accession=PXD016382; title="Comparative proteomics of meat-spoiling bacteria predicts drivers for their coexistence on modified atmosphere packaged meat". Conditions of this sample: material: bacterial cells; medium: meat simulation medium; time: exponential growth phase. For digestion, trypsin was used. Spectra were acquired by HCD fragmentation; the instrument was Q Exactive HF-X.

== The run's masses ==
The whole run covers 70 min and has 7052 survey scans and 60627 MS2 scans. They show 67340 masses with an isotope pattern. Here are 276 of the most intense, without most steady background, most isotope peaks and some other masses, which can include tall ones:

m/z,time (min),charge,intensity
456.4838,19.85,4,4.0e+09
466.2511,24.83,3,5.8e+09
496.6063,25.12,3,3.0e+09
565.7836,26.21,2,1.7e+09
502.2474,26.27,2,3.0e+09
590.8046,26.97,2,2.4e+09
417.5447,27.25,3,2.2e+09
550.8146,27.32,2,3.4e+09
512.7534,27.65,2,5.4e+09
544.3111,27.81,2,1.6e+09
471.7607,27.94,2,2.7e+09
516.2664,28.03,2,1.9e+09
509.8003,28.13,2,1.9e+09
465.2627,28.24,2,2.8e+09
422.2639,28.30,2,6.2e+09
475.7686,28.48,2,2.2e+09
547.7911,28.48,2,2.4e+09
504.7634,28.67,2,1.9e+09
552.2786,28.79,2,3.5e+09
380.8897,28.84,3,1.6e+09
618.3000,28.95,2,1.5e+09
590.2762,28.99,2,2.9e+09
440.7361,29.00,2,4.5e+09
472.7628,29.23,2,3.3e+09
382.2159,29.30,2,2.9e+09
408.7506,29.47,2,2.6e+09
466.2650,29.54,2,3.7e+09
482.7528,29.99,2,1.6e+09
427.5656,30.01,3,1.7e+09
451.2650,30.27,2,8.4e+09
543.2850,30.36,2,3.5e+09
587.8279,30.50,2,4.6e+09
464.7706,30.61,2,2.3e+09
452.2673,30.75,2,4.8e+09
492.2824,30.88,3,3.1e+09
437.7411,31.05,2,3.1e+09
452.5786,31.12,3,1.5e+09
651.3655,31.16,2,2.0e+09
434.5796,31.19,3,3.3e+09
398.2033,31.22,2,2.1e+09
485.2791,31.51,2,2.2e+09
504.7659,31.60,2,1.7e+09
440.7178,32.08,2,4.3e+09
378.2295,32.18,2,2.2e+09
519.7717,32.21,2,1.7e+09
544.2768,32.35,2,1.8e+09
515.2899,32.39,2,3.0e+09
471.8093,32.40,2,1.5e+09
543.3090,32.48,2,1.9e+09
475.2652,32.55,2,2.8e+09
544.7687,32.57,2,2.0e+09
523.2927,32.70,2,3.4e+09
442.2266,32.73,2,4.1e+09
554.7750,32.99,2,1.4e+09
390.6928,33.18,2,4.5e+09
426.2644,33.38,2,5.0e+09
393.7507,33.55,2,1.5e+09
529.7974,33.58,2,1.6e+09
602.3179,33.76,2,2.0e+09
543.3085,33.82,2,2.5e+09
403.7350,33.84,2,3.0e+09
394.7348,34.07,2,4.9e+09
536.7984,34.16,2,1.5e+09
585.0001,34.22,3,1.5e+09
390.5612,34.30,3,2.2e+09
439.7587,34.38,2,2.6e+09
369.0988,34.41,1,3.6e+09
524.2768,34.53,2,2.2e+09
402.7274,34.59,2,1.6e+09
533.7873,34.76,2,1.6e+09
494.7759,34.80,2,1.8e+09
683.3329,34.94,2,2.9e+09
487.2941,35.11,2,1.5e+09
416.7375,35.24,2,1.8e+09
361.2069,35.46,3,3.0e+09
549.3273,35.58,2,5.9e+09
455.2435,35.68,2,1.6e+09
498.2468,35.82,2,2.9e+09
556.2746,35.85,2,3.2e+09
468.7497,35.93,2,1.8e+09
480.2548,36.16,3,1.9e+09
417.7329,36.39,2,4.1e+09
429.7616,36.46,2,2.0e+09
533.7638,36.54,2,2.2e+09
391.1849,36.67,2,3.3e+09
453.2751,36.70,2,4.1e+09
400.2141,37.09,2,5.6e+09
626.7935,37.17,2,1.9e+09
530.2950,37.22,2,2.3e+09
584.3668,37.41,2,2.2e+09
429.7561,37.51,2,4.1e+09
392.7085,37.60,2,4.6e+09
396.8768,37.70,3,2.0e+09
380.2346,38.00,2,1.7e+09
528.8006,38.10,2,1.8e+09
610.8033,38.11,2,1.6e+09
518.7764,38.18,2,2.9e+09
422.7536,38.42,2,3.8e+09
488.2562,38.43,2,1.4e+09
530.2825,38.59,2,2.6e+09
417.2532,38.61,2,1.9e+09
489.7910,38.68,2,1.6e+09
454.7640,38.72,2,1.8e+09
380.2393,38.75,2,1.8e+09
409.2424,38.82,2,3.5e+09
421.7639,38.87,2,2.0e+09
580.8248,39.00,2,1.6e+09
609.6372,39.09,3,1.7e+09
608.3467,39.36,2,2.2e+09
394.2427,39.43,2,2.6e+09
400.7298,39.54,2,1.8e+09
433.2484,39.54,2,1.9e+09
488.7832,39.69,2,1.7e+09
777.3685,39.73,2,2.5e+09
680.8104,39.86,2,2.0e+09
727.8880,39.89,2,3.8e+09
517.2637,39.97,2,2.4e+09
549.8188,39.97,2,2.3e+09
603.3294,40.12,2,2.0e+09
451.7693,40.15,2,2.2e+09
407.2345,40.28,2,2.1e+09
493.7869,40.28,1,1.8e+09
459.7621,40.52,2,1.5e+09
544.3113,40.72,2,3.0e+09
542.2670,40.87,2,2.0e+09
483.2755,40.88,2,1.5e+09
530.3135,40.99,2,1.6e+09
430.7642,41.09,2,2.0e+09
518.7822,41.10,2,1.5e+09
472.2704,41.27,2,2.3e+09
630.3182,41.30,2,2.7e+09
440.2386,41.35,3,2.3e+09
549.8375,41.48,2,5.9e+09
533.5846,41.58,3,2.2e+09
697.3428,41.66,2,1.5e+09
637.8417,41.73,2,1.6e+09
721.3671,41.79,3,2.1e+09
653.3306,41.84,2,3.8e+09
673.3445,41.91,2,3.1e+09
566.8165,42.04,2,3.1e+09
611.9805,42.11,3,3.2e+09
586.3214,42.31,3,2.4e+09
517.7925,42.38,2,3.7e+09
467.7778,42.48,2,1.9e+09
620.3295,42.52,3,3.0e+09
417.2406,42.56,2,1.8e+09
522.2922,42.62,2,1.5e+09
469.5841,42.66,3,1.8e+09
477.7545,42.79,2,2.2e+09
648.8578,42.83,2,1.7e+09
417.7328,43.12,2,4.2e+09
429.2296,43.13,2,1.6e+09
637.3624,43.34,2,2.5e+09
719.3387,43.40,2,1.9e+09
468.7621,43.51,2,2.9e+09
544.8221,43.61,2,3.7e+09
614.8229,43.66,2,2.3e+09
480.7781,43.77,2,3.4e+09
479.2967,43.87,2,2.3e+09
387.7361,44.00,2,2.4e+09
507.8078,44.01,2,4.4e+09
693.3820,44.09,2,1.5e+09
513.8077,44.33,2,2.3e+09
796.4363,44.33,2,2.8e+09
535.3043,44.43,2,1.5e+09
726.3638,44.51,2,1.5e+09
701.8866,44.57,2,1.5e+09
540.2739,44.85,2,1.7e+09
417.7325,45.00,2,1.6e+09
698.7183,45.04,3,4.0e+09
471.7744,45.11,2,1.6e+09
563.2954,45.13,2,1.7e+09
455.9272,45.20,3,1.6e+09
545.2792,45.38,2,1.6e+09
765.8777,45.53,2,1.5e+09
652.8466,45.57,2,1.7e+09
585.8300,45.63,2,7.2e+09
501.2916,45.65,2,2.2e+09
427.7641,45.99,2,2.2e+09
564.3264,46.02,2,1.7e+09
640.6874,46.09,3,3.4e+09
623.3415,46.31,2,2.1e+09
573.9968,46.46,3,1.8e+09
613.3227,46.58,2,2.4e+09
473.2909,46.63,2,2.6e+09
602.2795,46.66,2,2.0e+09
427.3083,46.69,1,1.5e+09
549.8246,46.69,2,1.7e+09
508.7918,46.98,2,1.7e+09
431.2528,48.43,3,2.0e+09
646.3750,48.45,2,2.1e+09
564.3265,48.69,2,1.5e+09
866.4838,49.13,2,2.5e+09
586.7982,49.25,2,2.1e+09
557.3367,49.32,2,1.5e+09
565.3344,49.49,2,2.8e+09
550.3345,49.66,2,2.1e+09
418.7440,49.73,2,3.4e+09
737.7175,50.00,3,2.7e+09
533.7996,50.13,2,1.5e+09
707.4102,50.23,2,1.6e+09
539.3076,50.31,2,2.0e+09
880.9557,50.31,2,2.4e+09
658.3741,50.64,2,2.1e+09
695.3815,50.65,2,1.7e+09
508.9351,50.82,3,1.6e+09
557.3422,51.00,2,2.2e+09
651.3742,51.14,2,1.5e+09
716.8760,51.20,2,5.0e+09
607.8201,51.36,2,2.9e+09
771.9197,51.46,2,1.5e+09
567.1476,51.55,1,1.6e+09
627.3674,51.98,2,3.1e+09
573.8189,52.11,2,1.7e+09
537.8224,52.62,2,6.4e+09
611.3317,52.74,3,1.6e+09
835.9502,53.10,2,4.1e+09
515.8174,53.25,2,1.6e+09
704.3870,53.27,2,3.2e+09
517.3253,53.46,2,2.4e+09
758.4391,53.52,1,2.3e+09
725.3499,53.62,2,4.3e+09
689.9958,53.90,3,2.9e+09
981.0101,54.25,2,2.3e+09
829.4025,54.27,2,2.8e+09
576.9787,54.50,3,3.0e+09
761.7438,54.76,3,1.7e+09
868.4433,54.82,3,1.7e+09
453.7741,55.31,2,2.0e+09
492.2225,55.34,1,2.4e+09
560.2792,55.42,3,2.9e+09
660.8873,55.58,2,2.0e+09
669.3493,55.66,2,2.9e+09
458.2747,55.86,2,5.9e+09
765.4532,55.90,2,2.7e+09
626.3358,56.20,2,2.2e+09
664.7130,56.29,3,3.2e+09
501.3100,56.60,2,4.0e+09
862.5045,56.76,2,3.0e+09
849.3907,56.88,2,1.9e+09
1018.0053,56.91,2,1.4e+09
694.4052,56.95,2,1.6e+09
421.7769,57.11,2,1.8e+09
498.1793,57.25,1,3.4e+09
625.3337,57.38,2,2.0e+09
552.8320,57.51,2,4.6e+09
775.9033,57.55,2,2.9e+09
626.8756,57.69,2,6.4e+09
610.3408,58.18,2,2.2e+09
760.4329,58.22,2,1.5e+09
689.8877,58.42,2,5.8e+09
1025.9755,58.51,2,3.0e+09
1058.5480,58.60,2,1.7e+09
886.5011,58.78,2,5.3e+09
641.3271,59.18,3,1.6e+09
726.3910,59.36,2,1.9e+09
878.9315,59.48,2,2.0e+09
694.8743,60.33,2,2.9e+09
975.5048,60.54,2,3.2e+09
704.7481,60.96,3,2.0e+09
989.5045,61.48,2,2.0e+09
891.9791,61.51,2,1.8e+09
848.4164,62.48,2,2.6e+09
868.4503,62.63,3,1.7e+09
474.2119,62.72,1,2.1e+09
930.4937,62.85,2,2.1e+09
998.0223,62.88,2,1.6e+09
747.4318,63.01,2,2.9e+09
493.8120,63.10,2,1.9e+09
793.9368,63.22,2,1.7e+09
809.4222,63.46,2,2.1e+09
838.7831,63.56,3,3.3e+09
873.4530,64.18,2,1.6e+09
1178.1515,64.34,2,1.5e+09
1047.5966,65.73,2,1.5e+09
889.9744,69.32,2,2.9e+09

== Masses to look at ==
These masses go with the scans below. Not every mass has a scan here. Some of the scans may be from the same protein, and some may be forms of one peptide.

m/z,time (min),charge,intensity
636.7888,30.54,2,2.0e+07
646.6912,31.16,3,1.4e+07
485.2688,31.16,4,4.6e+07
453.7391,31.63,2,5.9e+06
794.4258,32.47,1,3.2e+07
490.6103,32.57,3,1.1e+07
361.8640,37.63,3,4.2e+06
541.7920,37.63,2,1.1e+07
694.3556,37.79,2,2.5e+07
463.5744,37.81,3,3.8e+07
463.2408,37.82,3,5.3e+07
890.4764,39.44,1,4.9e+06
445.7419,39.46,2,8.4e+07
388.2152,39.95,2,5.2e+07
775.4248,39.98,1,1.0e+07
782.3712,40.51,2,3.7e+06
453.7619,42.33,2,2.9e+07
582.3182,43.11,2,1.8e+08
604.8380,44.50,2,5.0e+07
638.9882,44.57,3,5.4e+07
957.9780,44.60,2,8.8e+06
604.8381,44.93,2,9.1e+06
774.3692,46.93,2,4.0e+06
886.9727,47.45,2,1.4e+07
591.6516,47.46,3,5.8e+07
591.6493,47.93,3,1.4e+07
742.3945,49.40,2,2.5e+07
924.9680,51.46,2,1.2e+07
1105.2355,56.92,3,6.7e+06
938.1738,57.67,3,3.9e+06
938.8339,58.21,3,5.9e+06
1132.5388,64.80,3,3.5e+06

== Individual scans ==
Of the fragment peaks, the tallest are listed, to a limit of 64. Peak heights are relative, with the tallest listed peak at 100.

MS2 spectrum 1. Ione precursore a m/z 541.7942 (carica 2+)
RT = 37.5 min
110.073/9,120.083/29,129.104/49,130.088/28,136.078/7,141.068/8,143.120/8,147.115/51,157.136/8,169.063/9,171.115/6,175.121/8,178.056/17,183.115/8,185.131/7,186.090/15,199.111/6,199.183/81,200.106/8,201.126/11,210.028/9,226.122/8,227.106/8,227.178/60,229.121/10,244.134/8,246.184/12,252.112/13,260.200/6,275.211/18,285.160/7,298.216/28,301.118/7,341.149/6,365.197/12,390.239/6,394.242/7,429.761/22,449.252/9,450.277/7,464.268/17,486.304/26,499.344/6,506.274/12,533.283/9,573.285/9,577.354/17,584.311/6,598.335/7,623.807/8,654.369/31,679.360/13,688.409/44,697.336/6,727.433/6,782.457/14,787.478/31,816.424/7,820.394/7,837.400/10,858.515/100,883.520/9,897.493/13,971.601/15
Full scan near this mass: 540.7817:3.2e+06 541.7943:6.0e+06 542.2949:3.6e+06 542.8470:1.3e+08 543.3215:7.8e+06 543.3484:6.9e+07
Proposed peptide: ANDKGFGFVK (very high)
Source protein: Ribonuclease R (rnr, A0AB35FX91)
Interpreted peaks: 120.083 -> immonium F, 129.104 -> y1-H2O, 130.088 -> y1-NH3, 147.115 -> y1, 169.063 -> b2-NH3, 186.090 -> b2, 246.184 -> y2, 301.118 -> b3, 449.252 -> y8++, 450.277 -> y4, 506.274 -> y9++, 533.283 -> p-NH3++, 654.369 -> y6, 837.400 -> b8, 897.493 -> y8

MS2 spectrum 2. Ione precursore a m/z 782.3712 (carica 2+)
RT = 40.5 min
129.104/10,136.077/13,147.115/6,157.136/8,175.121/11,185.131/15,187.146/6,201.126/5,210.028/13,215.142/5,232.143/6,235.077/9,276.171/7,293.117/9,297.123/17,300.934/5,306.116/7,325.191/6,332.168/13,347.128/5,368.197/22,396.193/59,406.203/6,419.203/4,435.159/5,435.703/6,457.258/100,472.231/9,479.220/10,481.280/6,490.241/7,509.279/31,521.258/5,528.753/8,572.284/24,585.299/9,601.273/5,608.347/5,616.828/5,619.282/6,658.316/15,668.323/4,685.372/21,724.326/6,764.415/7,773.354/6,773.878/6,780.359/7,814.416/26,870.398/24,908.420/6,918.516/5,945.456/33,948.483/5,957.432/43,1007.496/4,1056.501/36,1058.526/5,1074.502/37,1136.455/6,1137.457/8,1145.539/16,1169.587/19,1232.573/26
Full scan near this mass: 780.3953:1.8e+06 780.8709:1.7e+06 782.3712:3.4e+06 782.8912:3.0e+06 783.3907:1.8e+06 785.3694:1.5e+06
Proposed peptide: LAM[+15.9949]SAEMEIDPQGR (very high)
Source protein: Ribonuclease R (rnr, A0AB35FX91)
Interpreted peaks: 157.136 -> a2, 175.121 -> y1, 185.131 -> b2, 232.143 -> y2, 235.077 -> internal-M[+15.9949]S, 306.116 -> internal-AM[+15.9949]S, 332.168 -> b3, 419.203 -> b4, 435.159 -> internal-M[+15.9949]SAE, 457.258 -> y4, 472.231 -> b5-H2O, 490.241 -> b5, 528.753 -> y9-H2O++, 572.284 -> y5, 601.273 -> b6-H2O, 619.282 -> b6, 685.372 -> y6, 814.416 -> y7, 945.456 -> y8, 1074.502 -> y9, 1145.539 -> y10, 1232.573 -> y11

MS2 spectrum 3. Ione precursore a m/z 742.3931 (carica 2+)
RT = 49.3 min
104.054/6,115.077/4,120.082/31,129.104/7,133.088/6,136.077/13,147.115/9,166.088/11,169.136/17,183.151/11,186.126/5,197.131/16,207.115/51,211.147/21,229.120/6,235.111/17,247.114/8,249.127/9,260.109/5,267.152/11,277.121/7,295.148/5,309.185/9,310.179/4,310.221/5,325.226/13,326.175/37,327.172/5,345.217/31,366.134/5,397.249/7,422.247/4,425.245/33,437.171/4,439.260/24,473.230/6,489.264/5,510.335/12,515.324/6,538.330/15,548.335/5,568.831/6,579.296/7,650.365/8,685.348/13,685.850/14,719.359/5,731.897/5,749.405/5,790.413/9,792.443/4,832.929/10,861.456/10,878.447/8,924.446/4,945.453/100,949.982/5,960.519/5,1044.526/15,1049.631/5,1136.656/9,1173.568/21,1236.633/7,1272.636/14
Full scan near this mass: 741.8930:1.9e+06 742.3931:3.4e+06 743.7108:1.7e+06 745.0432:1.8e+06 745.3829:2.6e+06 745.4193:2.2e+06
Proposed peptide: IPVEVPETEWAGR via the M+1 peak (very high)
Source protein: Ribonuclease R (rnr, A0AB35FX91)
Interpreted peaks: 183.151 -> a2, 211.147 -> b2, 326.175 -> internal-PVE, 425.245 -> internal-PVEV, 439.260 -> b4, 473.230 -> y8++, 489.264 -> y4, 510.335 -> a5, 538.330 -> b5, 685.348 -> y12++, 685.850 -> y12++ isotope, 719.359 -> y6, 945.453 -> y8, 1044.526 -> y9, 1173.568 -> y10, 1272.636 -> y11

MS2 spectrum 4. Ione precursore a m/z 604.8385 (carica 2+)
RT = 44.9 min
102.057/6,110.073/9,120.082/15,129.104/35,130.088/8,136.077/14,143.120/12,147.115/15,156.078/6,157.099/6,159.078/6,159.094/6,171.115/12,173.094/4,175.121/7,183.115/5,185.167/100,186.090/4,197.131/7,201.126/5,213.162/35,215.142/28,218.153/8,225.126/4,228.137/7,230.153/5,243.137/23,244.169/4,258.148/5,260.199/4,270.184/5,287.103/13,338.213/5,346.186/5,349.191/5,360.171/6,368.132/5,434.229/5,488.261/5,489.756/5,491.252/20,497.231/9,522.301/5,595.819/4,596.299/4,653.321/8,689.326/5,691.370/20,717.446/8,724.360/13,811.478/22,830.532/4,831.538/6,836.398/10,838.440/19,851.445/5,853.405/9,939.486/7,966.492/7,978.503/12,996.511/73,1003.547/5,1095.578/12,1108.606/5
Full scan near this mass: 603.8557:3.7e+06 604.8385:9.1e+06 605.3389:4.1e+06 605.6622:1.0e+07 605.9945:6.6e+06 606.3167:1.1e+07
Proposed peptide: IVGTFSIGSEAK (very high)
Source protein: Ribonuclease R (rnr, A0AB35FX91)
Interpreted peaks: 102.057 -> immonium E, 120.082 -> immonium F, 129.104 -> y1-H2O, 130.088 -> y1-NH3, 143.120 -> internal-IG-CO, 147.115 -> y1, 157.099 -> internal-VG, 159.078 -> internal-GT, 171.115 -> internal-IG, 185.167 -> a2, 201.126 -> y2-NH3, 213.162 -> b2, 218.153 -> y2, 258.148 -> internal-VGT, 270.184 -> b3, 346.186 -> y7++, 434.229 -> y4, 489.756 -> y10-H2O++, 491.252 -> y5, 691.370 -> y7, 838.440 -> y8, 939.486 -> y9, 978.503 -> y10-H2O, 996.511 -> y10, 1095.578 -> y11

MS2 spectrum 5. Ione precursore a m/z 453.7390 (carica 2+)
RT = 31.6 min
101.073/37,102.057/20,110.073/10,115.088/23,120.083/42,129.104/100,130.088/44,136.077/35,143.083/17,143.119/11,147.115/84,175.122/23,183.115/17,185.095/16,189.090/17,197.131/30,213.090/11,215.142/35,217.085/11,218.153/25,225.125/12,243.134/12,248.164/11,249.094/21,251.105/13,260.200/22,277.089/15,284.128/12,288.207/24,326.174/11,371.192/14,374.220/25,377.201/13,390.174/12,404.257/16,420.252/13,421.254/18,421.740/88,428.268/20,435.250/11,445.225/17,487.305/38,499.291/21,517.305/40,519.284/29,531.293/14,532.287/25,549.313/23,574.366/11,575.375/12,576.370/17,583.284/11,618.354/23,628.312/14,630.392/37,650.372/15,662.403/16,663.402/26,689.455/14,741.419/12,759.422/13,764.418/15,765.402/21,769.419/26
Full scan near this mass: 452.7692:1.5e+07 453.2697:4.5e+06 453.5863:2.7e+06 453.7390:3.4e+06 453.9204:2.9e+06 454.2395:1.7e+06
Proposed peptide: M[+15.9949]EIEQLK (very high)
Source protein: Ribonuclease R (rnr, A0AB35FX91)
Interpreted peaks: 101.073 -> immonium Q, 102.057 -> immonium E, 129.104 -> y1-H2O, 130.088 -> y1-NH3, 147.115 -> y1, 213.090 -> b2-CH4SO, 249.094 -> a2, 260.200 -> y2, 277.089 -> b2, 326.174 -> b3-CH4SO, 390.174 -> b3, 421.740 -> p-CH4SO++, 445.225 -> p-NH3++, 499.291 -> y4-H2O, 517.305 -> y4, 583.284 -> b5-CH4SO, 630.392 -> y5, 741.419 -> y6-H2O

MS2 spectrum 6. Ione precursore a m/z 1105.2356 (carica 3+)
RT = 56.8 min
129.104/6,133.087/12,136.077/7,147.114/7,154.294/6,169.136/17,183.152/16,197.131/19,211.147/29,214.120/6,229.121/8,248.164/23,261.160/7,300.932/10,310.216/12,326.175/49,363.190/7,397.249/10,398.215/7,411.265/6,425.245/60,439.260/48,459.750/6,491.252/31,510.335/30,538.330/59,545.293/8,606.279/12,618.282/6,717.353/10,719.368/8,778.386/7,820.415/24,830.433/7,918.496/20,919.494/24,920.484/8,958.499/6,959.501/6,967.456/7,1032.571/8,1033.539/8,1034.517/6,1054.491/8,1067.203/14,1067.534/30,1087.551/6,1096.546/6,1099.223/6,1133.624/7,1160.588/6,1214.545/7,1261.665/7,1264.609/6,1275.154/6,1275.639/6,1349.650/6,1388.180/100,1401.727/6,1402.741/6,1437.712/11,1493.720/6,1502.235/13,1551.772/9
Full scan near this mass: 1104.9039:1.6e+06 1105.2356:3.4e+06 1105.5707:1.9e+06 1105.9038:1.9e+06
Proposed peptide: IPVEVPETEWAGREDITEQTLVTIDGADTK via the M+1 peak (high)
Source protein: Ribonuclease R (rnr, A0AB35FX91)
Interpreted peaks: 129.104 -> y1-H2O, 147.114 -> y1, 169.136 -> internal-PV-CO, 183.152 -> a2, 197.131 -> internal-PV, 211.147 -> b2, 229.121 -> internal-VE, 248.164 -> y2, 310.216 -> b3, 326.175 -> internal-PVE, 363.190 -> y3, 411.265 -> a4, 425.245 -> internal-PVEV, 439.260 -> b4, 491.252 -> y5, 510.335 -> a5, 538.330 -> b5, 606.279 -> y6, 719.368 -> y7, 820.415 -> y8, 919.494 -> y9, 1032.571 -> y10, 1067.203 -> y29+++, 1067.534 -> y29+++ isotope, 1099.223 -> p-NH3+++, 1133.624 -> y11, 1261.665 -> y12, 1388.180 -> y25++, 1437.712 -> y26++, 1493.720 -> y27-NH3++, 1502.235 -> y27++, 1551.772 -> y28++

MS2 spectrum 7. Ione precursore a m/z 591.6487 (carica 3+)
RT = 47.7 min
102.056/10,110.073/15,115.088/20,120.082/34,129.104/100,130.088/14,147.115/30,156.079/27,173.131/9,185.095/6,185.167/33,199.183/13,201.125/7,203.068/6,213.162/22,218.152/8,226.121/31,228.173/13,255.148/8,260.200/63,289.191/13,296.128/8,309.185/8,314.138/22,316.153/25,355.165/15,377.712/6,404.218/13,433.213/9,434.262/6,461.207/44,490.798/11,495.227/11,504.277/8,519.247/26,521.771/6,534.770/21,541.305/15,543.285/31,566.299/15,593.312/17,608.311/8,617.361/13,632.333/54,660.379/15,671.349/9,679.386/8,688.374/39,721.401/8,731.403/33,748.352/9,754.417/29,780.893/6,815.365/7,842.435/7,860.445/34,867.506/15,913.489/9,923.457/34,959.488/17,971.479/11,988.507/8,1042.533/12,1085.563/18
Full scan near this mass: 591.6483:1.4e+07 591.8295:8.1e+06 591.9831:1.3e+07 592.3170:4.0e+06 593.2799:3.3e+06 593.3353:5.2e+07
Proposed peptide: KVPSEFPQEVLDDAAK (very high)
Source protein: Ribonuclease R (rnr, A0AB35FX91)
Interpreted peaks: 102.056 -> immonium E, 120.082 -> immonium F, 129.104 -> y1-H2O, 130.088 -> y1-NH3, 147.115 -> y1, 201.125 -> y2-NH3, 218.152 -> y2, 228.173 -> b2, 289.191 -> y3, 296.128 -> internal-PSE-H2O, 314.138 -> internal-PSE, 355.165 -> internal-PQE, 404.218 -> y4, 461.207 -> internal-PSEF, 519.247 -> y5, 521.771 -> b9++, 534.770 -> y10-NH3++, 541.305 -> b5, 543.285 -> y10++, 608.311 -> y11-NH3++, 632.333 -> y6, 660.379 -> a6, 671.349 -> b6-NH3, 688.374 -> b6, 731.403 -> y7, 842.435 -> y8-H2O, 860.445 -> y8, 913.489 -> b8, 971.479 -> y9-NH3, 988.507 -> y9, 1042.533 -> b9, 1085.563 -> y10
Probable second peptide in the scan: SDILHIEDLK, charge 2, m/z 591.83; its peaks: 203.068 -> b2, 260.200 -> y2, 316.153 -> b3, 566.299 -> b5, 617.361 -> y5, 679.386 -> b6, 754.417 -> y6, 867.506 -> y7, 923.457 -> b8

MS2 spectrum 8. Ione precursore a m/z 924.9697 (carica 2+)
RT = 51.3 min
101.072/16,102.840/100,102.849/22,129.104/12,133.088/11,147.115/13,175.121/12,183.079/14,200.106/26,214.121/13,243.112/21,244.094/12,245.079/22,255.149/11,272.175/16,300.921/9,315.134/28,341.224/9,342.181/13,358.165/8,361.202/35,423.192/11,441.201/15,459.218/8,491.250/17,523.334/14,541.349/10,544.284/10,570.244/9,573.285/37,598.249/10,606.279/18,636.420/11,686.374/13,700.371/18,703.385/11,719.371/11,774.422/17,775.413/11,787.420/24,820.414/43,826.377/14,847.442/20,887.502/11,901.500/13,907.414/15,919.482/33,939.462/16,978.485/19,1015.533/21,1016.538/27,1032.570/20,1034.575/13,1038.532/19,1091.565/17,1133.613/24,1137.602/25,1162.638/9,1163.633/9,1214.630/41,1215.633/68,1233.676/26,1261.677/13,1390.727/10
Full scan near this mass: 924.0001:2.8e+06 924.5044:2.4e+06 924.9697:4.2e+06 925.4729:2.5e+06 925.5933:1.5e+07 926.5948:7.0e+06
Proposed peptide: EDITEQTLVTIDGADTK (very high)
Source protein: Ribonuclease R (rnr, A0AB35FX91)
Interpreted peaks: 101.072 -> immonium Q, 129.104 -> y1-H2O, 147.115 -> y1, 244.094 -> internal-DGA, 245.079 -> b2, 358.165 -> b3, 441.201 -> b4-H2O, 459.218 -> b4, 491.250 -> y5, 570.244 -> b5-H2O, 606.279 -> y6, 719.371 -> y7, 820.414 -> y8, 919.482 -> y9, 1015.533 -> y10-NH3, 1032.570 -> y10, 1133.613 -> y11, 1261.677 -> y12, 1390.727 -> y13

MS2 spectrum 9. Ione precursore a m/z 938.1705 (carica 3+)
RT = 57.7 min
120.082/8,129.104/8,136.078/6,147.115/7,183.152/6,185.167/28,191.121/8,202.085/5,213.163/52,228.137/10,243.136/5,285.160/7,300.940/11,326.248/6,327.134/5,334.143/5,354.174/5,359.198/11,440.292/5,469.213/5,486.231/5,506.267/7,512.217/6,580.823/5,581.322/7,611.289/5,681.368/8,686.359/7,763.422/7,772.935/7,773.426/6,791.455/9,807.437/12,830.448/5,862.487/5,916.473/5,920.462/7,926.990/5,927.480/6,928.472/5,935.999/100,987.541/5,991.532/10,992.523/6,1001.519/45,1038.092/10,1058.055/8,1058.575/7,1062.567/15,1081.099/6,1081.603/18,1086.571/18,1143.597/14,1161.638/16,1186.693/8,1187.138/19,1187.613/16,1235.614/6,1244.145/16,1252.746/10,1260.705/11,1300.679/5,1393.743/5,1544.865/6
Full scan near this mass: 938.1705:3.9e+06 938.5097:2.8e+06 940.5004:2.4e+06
Proposed peptide: VLINSNGLMPNDGQVVVAEVTRFPDK (very high)
Source protein: Ribonuclease R (rnr, A0AB35FX91)
Interpreted peaks: 120.082 -> immonium F, 129.104 -> y1-H2O, 147.115 -> y1, 185.167 -> a2, 202.085 -> internal-NS, 213.163 -> b2, 228.137 -> internal-IN, 285.160 -> internal-NGL, 326.248 -> b3, 327.134 -> internal-PND, 359.198 -> y3, 440.292 -> b4, 506.267 -> y4, 512.217 -> internal-PNDGQ, 581.322 -> y10++, 611.289 -> internal-PNDGQV, 681.368 -> b7-NH3, 763.422 -> y6, 772.935 -> y14++, 830.448 -> y15++, 862.487 -> y7, 926.990 -> y17-H2O++, 927.480 -> y17-NH3++, 935.999 -> y17++, 991.532 -> y8, 992.523 -> y18-H2O++, 1001.519 -> y18++, 1058.055 -> y19++, 1062.567 -> y9, 1086.571 -> y20++, 1143.597 -> y21++, 1161.638 -> y10, 1235.614 -> y23-NH3++, 1244.145 -> y23++, 1260.705 -> y11, 1300.679 -> y24++, 1544.865 -> y14

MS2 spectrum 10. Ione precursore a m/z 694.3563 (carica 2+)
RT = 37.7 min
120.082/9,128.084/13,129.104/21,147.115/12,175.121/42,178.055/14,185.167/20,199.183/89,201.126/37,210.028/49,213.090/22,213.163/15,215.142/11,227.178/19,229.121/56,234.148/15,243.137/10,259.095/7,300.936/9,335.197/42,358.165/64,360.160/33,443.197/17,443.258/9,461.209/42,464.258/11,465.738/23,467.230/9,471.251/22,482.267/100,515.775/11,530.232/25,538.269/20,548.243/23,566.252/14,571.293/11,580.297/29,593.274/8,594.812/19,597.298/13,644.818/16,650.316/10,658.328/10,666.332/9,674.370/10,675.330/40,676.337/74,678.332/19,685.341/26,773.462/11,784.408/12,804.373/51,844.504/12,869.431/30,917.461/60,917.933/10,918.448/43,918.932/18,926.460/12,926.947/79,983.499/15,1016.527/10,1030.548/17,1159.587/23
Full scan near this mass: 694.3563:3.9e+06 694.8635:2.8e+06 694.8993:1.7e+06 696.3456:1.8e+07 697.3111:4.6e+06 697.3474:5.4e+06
Proposed peptide: VEEIIEHAYER (very high)
Source protein: Ribonuclease R (rnr, A0AB35FX91)
Interpreted peaks: 175.121 -> y1, 201.126 -> a2, 229.121 -> b2, 358.165 -> b3, 443.258 -> a4, 467.230 -> y3, 471.251 -> b4, 515.775 -> y8++, 538.269 -> y4, 571.293 -> y9-H2O++, 580.297 -> y9++, 644.818 -> y10++, 675.330 -> y5, 804.373 -> y6, 917.461 -> y7, 1030.548 -> y8, 1159.587 -> y9

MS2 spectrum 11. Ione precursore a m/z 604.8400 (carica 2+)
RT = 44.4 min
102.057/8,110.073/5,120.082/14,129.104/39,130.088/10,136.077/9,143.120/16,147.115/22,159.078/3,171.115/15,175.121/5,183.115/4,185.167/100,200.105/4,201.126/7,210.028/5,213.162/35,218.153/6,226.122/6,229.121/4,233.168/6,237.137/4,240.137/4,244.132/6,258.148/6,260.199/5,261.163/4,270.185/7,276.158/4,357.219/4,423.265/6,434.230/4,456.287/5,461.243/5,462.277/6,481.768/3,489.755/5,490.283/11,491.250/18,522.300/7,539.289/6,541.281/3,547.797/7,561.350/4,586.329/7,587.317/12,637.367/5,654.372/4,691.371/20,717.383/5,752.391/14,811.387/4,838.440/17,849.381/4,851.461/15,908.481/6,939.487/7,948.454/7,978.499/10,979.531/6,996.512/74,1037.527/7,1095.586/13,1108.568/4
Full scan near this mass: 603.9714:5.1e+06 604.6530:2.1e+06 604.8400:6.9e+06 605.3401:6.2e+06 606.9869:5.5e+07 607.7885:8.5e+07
Same precursor as scan 4. Recurring here: that scan's y2, y4, y5, y7, y8, y9, y10 and y11.
Proposed peptide: IVGTFSIGSEAK (very high)
Source protein: Ribonuclease R (rnr, A0AB35FX91)
Interpreted peaks: 102.057 -> immonium E, 120.082 -> immonium F, 129.104 -> y1-H2O, 130.088 -> y1-NH3, 143.120 -> internal-IG-CO, 147.115 -> y1, 159.078 -> internal-GT, 171.115 -> internal-IG, 185.167 -> a2, 201.126 -> y2-NH3, 213.162 -> b2, 218.153 -> y2, 240.137 -> internal-VGT-H2O, 258.148 -> internal-VGT, 270.185 -> b3, 434.230 -> y4, 461.243 -> y9-H2O++, 489.755 -> y10-H2O++, 491.250 -> y5, 539.289 -> y11-H2O++, 586.329 -> y6-H2O, 691.371 -> y7, 838.440 -> y8, 939.487 -> y9, 978.499 -> y10-H2O, 996.512 -> y10, 1095.586 -> y11

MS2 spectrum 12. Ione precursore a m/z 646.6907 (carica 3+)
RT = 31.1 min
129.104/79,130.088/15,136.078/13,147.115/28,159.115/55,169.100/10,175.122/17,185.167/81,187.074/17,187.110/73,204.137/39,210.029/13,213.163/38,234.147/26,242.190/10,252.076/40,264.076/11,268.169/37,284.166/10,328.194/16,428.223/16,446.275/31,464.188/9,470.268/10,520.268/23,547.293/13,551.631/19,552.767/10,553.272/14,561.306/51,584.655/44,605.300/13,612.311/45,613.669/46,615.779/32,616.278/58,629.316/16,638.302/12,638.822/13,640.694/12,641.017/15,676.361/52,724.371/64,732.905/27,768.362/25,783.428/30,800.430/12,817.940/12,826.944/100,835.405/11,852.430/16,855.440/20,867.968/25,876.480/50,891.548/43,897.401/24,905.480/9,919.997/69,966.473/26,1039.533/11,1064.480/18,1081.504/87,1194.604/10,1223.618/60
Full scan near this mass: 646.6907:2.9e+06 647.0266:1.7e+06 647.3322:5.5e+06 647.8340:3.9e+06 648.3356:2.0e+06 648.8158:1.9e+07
Proposed peptide: VSVSTIKPSPSPDRGPEGK (very high)
Source protein: Ribonuclease R (rnr, A0AB35FX91)
Interpreted peaks: 129.104 -> y1-H2O, 130.088 -> y1-NH3, 147.115 -> y1, 159.115 -> a2, 169.100 -> b2-H2O, 187.074 -> internal-EG, 187.110 -> b2, 204.137 -> y2, 242.190 -> internal-IK, 268.169 -> b3-H2O, 428.223 -> y8++, 520.268 -> y10++, 551.631 -> y16+++, 584.655 -> y17+++, 612.311 -> y12++, 613.669 -> y18+++, 641.017 -> p-NH3+++, 676.361 -> y13++, 732.905 -> y14++, 783.428 -> y15++, 817.940 -> y16-H2O++, 826.944 -> y16++, 855.440 -> y8, 867.968 -> b17++, 876.480 -> y17++, 919.997 -> y18++, 1039.533 -> y10, 1223.618 -> y12
Probable second peptide in the scan: VLDNQYGGNVSK, charge 2, m/z 647.34; its peaks: 213.163 -> b2, 234.147 -> y2, 328.194 -> b3, 561.306 -> y6, 724.371 -> y7, 852.430 -> y8, 966.473 -> y9, 1081.504 -> y10

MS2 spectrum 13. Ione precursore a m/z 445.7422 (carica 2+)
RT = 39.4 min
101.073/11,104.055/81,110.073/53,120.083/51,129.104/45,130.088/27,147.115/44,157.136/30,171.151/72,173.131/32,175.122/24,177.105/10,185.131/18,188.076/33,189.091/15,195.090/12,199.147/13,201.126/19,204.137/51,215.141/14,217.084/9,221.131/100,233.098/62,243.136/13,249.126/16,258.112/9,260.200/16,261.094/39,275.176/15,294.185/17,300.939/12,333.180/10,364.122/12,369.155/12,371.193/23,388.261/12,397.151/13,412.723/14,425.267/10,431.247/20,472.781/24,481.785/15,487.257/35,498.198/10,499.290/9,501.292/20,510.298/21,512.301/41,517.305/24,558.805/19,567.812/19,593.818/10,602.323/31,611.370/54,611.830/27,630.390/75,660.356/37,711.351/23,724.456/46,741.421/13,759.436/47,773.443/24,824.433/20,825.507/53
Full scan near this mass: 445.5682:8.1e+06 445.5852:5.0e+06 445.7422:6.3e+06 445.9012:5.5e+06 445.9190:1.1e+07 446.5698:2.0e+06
Compared with scan 5, this peptide measures about 15.99 Da lighter. The peaks in common include scan 5's y1, y2, y4 and y5. Moved by the same mass: scan 5's b2 to 261.094.
Proposed peptide: MEIEQLK (very high)
Source protein: Ribonuclease R (rnr, A0AB35FX91)
Interpreted peaks: 101.073 -> immonium Q, 104.055 -> immonium M, 129.104 -> y1-H2O, 130.088 -> y1-NH3, 147.115 -> y1, 233.098 -> a2, 260.200 -> y2, 261.094 -> b2, 388.261 -> y3, 499.290 -> y4-H2O, 517.305 -> y4, 630.390 -> y5, 741.421 -> y6-H2O, 759.436 -> y6

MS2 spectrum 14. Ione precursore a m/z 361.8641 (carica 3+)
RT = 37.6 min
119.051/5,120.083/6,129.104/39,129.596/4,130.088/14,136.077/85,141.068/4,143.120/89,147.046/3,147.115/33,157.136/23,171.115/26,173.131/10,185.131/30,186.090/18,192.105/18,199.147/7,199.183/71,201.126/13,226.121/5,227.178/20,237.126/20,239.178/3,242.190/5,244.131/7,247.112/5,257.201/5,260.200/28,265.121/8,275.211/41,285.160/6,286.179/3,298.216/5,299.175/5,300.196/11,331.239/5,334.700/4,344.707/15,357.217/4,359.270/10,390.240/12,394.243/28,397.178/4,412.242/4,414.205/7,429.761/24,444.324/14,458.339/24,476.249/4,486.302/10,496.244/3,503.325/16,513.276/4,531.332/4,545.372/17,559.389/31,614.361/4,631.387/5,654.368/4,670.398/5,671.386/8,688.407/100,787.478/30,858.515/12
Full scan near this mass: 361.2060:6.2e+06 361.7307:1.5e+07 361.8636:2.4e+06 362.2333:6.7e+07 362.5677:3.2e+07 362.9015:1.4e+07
Proposed peptide: ANDKGFGFVK via the M+1 peak (low)
Source protein: Ribonuclease R (rnr, A0AB35FX91), if the peptide is right
Interpreted peaks: 120.083 -> immonium F, 129.104 -> y1-H2O, 130.088 -> y1-NH3, 147.115 -> y1, 186.090 -> b2, 299.175 -> y5++, 654.368 -> y6

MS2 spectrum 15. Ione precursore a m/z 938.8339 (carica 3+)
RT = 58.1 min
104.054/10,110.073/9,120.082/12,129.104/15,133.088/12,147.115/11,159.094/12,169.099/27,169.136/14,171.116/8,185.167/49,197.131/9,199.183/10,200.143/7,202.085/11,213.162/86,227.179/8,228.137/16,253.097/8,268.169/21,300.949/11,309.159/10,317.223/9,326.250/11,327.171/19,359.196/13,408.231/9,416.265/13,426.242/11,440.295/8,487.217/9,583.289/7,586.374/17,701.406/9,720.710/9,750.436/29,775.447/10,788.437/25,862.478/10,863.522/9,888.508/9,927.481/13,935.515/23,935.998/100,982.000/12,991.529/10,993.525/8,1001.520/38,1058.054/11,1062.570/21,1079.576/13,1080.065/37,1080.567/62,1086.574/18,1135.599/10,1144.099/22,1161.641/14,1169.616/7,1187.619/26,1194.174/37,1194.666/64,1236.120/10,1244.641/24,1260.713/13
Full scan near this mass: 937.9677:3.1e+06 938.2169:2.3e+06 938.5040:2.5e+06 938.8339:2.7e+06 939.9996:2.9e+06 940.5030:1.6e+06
Proposed peptide: VLINSN[+0.9840]GLMPNDGQVVVAEVTRFPDK via the M+1 peak (high)
Source protein: Ribonuclease R (rnr, A0AB35FX91)
Interpreted peaks: 104.054 -> immonium M, 120.082 -> immonium F, 129.104 -> y1-H2O, 147.115 -> y1, 185.167 -> a2, 213.162 -> b2, 326.250 -> b3, 359.196 -> y3, 440.295 -> b4, 927.481 -> y17-NH3++, 935.998 -> y17++, 991.529 -> y8, 1001.520 -> y18++, 1058.054 -> y19++, 1062.570 -> y9, 1086.574 -> y20++, 1144.099 -> y21++, 1161.641 -> y10, 1236.120 -> y23-NH3++, 1260.713 -> y11

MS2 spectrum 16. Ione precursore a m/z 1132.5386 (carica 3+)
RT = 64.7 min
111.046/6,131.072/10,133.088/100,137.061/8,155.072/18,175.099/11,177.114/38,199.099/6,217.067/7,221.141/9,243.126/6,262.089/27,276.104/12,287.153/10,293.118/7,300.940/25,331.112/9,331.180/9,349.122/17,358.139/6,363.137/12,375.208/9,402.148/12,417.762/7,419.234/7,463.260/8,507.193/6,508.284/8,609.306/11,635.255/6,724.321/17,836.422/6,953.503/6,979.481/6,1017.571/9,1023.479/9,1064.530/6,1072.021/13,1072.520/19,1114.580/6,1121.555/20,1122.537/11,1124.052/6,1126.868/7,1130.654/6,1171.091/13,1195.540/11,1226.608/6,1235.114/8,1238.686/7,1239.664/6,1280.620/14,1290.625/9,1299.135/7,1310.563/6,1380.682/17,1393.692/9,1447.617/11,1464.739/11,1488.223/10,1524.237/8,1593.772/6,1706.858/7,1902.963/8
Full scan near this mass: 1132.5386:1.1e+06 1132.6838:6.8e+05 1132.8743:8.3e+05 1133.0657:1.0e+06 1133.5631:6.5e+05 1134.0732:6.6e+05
Proposed peptide: M[+15.9949]NSASQYQQVVNALNALVHDGDALDDNGQYK via the M+1 peak (very high)
Source protein: Ribonuclease R (rnr, A0AB35FX91)
Interpreted peaks: 262.089 -> b2, 331.112 -> b3-H2O, 349.122 -> b3, 402.148 -> b4-H2O, 507.193 -> b5, 609.306 -> y5, 635.255 -> b6, 979.481 -> y18++, 1023.479 -> y9, 1072.021 -> y20++, 1072.520 -> y20++ isotope, 1121.555 -> y21++, 1171.091 -> y22++, 1195.540 -> y11, 1226.608 -> y23-NH3++, 1235.114 -> y23++, 1290.625 -> y24-NH3++, 1299.135 -> y24++, 1310.563 -> y12, 1380.682 -> y25++, 1447.617 -> y13, 1488.223 -> y27++

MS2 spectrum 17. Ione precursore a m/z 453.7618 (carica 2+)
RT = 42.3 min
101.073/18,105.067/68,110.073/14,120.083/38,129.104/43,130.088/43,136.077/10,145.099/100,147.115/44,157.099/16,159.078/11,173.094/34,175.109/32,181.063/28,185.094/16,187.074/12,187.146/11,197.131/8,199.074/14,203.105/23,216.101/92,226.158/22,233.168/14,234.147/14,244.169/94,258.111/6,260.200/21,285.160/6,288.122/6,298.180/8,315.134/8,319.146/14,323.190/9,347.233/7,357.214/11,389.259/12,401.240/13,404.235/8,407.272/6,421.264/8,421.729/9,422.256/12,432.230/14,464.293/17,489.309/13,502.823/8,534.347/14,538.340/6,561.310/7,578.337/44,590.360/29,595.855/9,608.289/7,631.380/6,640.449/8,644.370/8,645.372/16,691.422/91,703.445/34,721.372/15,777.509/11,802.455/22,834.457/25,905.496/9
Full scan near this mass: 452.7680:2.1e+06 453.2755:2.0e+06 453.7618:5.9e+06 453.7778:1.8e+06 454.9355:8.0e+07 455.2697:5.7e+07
Proposed peptide: SQINGFLK (very high)
Source protein: Ribonuclease R (rnr, A0AB35FX91)
Interpreted peaks: 101.073 -> immonium Q, 120.083 -> immonium F, 129.104 -> y1-H2O, 130.088 -> y1-NH3, 147.115 -> y1, 199.074 -> b2-NH3, 216.101 -> b2, 260.200 -> y2, 285.160 -> internal-ING, 319.146 -> internal-NGF, 389.259 -> y3-H2O, 407.272 -> y3, 432.230 -> internal-INGF, 464.293 -> y4, 561.310 -> y5-NH3, 578.337 -> y5, 691.422 -> y6, 802.455 -> y7-NH3
Probable second peptide in the scan: TTLTAAISK, charge 2, m/z 453.27; its peaks: 203.105 -> b2, 234.147 -> y2, 347.233 -> y3, 489.309 -> y5, 590.360 -> y6, 703.445 -> y7

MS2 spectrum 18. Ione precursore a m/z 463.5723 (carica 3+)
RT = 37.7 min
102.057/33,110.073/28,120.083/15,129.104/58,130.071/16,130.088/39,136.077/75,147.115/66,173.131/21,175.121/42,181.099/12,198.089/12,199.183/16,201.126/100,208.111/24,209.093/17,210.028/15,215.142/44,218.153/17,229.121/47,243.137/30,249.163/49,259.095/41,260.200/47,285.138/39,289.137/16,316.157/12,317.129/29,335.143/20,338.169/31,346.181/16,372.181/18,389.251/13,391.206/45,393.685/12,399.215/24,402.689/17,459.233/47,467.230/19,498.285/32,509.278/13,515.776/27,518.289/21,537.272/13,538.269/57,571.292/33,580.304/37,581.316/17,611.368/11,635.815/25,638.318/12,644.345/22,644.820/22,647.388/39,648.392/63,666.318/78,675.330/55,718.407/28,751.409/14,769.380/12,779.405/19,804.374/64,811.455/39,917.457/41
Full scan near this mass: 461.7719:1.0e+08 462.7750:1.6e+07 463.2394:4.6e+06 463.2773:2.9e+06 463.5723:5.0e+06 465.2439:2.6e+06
Proposed peptide: VEEIIEHAYER via the M+1 peak (very high)
Source protein: Ribonuclease R (rnr, A0AB35FX91)
Interpreted peaks: 102.057 -> immonium E, 110.073 -> immonium H, 136.077 -> immonium Y, 175.121 -> y1, 201.126 -> a2, 229.121 -> b2, 338.169 -> y5++, 372.181 -> internal-EEI, 393.685 -> y6-H2O++, 402.689 -> y6++, 459.233 -> y7++, 467.230 -> y3, 515.776 -> y8++, 538.269 -> y4, 571.292 -> y9-H2O++, 580.304 -> y9++, 635.815 -> y10-H2O++, 644.820 -> y10++, 675.330 -> y5, 804.374 -> y6, 917.457 -> y7

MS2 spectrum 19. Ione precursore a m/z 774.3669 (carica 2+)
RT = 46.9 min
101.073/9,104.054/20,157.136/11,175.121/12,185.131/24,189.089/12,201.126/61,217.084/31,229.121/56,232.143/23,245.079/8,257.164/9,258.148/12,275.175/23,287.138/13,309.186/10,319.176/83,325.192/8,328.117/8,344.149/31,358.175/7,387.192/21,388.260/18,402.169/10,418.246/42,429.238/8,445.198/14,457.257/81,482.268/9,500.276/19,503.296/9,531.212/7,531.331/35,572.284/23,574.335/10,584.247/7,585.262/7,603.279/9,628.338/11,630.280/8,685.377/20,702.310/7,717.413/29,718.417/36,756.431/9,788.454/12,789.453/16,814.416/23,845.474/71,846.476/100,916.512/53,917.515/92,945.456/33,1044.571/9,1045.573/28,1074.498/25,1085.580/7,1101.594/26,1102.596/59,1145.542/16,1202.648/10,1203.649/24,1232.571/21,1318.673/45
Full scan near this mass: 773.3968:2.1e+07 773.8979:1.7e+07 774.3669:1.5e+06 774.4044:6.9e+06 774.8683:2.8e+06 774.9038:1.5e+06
Relative to scan 2, the neutral mass is about 16.01 Da lighter. The peaks in common include that scan's y4, y5, y6, y7, y8, y9, y10 and y11.
Proposed peptide: LAMSAEMEIDPQGR (high)
Source protein: Ribonuclease R (rnr, A0AB35FX91)
Interpreted peaks: 101.073 -> immonium Q, 104.054 -> immonium M, 157.136 -> a2, 175.121 -> y1, 185.131 -> b2, 232.143 -> y2, 457.257 -> y4, 572.284 -> y5, 685.377 -> y6, 814.416 -> y7, 945.456 -> y8, 1074.498 -> y9, 1145.542 -> y10, 1232.571 -> y11
Probable second peptide in the scan: VEDTGQAGAWLVSGR, charge 2, m/z 773.40; its peaks: 229.121 -> b2, 319.176 -> y3, 344.149 -> b3, 418.246 -> y4, 445.198 -> b4, 531.331 -> y5, 630.280 -> b6, 717.413 -> y6, 788.454 -> y7, 845.474 -> y8, 916.512 -> y9, 1044.571 -> y10, 1101.594 -> y11, 1202.648 -> y12

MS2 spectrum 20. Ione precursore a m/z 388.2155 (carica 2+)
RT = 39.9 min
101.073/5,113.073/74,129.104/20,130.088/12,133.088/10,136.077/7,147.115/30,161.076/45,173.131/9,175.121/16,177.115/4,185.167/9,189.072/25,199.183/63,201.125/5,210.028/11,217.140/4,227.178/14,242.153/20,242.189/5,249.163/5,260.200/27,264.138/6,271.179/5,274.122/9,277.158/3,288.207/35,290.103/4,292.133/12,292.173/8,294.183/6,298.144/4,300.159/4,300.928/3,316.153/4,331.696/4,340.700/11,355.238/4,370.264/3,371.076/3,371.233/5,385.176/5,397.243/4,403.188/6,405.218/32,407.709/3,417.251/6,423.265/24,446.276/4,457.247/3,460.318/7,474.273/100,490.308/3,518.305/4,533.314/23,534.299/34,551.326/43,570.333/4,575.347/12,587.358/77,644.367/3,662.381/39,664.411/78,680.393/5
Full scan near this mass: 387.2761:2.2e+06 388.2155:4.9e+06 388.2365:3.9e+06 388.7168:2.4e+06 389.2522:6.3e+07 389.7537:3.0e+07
Proposed peptide: GMIGELR (very high)
Source protein: Ribonuclease R (rnr, A0AB35FX91)
Interpreted peaks: 161.076 -> a2, 175.121 -> y1, 189.072 -> b2, 271.179 -> y2-NH3, 288.207 -> y2, 294.183 -> y5++, 300.159 -> internal-IGE, 417.251 -> y3, 457.247 -> y4-NH3, 474.273 -> y4, 570.333 -> y5-NH3, 587.358 -> y5

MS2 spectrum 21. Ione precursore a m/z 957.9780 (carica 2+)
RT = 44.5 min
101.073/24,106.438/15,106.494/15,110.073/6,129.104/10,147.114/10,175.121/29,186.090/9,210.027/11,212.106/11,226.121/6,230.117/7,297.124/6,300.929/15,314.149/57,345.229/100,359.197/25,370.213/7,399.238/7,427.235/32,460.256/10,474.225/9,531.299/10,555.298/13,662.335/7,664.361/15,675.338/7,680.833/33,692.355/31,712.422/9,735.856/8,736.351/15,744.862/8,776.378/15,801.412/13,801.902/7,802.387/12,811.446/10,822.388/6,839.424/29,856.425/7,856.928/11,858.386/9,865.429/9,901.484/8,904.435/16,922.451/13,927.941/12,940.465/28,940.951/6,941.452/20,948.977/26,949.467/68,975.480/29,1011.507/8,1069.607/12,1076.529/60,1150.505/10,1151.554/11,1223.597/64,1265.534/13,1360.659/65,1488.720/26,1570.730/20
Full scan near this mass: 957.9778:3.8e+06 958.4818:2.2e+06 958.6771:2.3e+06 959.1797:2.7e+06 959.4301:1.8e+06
Proposed peptide: ANQLQHFTAQNMADGLR (very high)
Source protein: Ribonuclease R (rnr, A0AB35FX91)
Interpreted peaks: 101.073 -> immonium Q, 110.073 -> immonium H, 175.121 -> y1, 186.090 -> b2, 297.124 -> b3-NH3, 314.149 -> b3, 345.229 -> y3, 370.213 -> internal-QLQ, 399.238 -> a4, 427.235 -> b4, 460.256 -> y4, 531.299 -> y5, 555.298 -> b5, 662.335 -> y6, 664.361 -> a6, 680.833 -> y12++, 692.355 -> b6, 735.856 -> y13-H2O++, 736.351 -> y13-NH3++, 744.862 -> y13++, 776.378 -> y7, 801.412 -> y14++, 839.424 -> b7, 856.425 -> y15-H2O++, 856.928 -> y15-NH3++, 865.429 -> y15++, 904.435 -> y8, 922.451 -> y16++, 940.465 -> b8, 948.977 -> p-H2O++, 949.467 -> p-NH3++, 975.480 -> y9, 1011.507 -> b9, 1076.529 -> y10, 1223.597 -> y11, 1360.659 -> y12, 1488.720 -> y13, 1570.730 -> b14

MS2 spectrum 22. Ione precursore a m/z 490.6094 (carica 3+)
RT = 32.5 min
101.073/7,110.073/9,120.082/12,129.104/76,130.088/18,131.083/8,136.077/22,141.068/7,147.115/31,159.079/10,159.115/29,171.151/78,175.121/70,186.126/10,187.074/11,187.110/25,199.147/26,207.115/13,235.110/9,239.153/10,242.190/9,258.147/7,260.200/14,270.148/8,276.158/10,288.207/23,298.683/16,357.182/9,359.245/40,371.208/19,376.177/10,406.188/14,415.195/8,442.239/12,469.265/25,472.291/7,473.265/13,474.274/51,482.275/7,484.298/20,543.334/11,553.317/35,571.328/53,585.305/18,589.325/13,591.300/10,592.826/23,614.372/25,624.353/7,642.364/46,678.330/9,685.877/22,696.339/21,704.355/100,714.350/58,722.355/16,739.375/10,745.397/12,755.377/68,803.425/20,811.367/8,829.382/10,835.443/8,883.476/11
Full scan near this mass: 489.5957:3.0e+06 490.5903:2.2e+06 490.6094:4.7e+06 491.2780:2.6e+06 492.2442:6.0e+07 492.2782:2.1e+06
Against scan 12, this peptide measures about 468.24 Da lighter. Shared peaks include that scan's b2. Shifted by that mass, divided by the ion's charge: scan 12's y12 to 755.377 (y7 here), y13++ to 442.239 (y8++ here), y16++ to 592.826 (y11++ here), y17++ to 642.364 (y12++ here), y18++ to 685.877 (y13++ here).
Proposed peptide: VSVSTIKPSPSPDR (high)
Source protein: Ribonuclease R (rnr, A0AB35FX91)
Interpreted peaks: 159.115 -> a2, 175.121 -> y1, 187.110 -> b2, 442.239 -> y8++, 592.826 -> y11++, 642.364 -> y12++, 685.877 -> y13++, 755.377 -> y7, 883.476 -> y8

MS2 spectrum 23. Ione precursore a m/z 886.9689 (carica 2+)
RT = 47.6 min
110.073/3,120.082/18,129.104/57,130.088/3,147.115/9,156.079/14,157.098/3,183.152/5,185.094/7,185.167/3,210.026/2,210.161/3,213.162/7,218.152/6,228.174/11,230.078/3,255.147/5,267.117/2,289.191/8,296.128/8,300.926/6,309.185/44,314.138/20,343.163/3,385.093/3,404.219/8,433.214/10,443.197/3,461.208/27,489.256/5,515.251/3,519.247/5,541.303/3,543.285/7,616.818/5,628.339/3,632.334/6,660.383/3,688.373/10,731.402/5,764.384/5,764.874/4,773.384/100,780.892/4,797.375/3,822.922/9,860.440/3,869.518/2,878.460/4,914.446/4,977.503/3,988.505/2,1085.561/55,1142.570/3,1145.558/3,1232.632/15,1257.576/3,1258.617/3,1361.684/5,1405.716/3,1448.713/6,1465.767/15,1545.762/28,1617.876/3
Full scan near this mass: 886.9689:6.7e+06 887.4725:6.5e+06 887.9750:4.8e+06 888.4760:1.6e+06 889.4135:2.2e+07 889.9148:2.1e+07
Same neutral mass as scan 7, in a different charge state and at about the same time. Recurring here: that scan's y4, y5, y6, y7, y8, y9, y10 and y10++.
Proposed peptide: KVPSEFPQEVLDDAAK (very high)
Source protein: Ribonuclease R (rnr, A0AB35FX91)
Interpreted peaks: 120.082 -> immonium F, 129.104 -> y1-H2O, 130.088 -> y1-NH3, 147.115 -> y1, 157.098 -> internal-PS-CO, 185.094 -> internal-PS, 185.167 -> internal-VL-CO, 210.161 -> b2-H2O, 213.162 -> internal-VL, 218.152 -> y2, 228.174 -> b2, 289.191 -> y3, 296.128 -> internal-PSE-H2O, 314.138 -> internal-PSE, 404.219 -> y4, 461.208 -> internal-PSEF, 519.247 -> y5, 541.303 -> b5, 543.285 -> y10++, 616.818 -> y11++, 632.334 -> y6, 660.383 -> a6, 688.373 -> b6, 731.402 -> y7, 764.384 -> y14-H2O++, 764.874 -> y14-NH3++, 773.384 -> y14++, 822.922 -> y15++, 860.440 -> y8, 878.460 -> p-NH3++, 988.505 -> y9, 1085.561 -> y10, 1232.632 -> y11, 1361.684 -> y12, 1448.713 -> y13, 1545.762 -> y14

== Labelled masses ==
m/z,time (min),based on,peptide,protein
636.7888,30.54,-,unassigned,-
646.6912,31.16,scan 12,VSVSTIKPSPSPDRGPEGK,rnr
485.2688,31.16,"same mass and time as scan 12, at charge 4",VSVSTIKPSPSPDRGPEGK,rnr
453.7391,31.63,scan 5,M[+15.9949]EIEQLK,rnr
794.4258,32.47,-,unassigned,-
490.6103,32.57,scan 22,VSVSTIKPSPSPDR,rnr
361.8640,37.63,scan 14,ANDKGFGFVK via the M+1 peak (only a guess),"rnr, if the peptide is right"
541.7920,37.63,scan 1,ANDKGFGFVK,rnr
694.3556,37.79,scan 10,VEEIIEHAYER,rnr
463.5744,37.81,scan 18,VEEIIEHAYER via the M+1 peak,rnr
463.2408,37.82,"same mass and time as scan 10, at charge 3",VEEIIEHAYER,rnr
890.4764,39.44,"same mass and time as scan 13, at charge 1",MEIEQLK,rnr
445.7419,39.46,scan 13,MEIEQLK,rnr
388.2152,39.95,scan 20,GMIGELR,rnr
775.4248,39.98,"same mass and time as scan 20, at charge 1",GMIGELR,rnr
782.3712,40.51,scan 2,LAM[+15.9949]SAEMEIDPQGR,rnr
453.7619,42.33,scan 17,SQINGFLK,rnr
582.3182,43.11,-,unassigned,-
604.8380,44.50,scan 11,IVGTFSIGSEAK,rnr
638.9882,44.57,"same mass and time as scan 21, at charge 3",ANQLQHFTAQNMADGLR,rnr
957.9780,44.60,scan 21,ANQLQHFTAQNMADGLR,rnr
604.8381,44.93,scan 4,IVGTFSIGSEAK,rnr
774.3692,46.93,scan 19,LAMSAEMEIDPQGR,rnr
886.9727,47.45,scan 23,KVPSEFPQEVLDDAAK,rnr
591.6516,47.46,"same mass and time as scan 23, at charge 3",KVPSEFPQEVLDDAAK,rnr
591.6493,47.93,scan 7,KVPSEFPQEVLDDAAK,rnr
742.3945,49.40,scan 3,IPVEVPETEWAGR via the M+1 peak,rnr
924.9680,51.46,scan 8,EDITEQTLVTIDGADTK,rnr
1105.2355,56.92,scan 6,IPVEVPETEWAGREDITEQTLVTIDGADTK via the M+1 peak,rnr
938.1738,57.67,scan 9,VLINSNGLMPNDGQVVVAEVTRFPDK,rnr
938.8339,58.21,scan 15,VLINSN[+0.9840]GLMPNDGQVVVAEVTRFPDK via the M+1 peak,rnr
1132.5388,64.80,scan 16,M[+15.9949]NSASQYQQVVNALNALVHDGDALDDNGQYK via the M+1 peak,rnr

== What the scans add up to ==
- Scans 1, 2, 3, 4, 5, 6, 7, 8, 9, 10, 11, 12, 13, 15, 16, 17, 18, 19, 20, 21, 22 and 23: 16 peptides of Ribonuclease R (rnr, A0AB35FX91). These scans cover residues 1-63, 77-86, 110-158, 169-194, 226-271 and 345-358 of its 774 residues. Scan 14 may belong here too.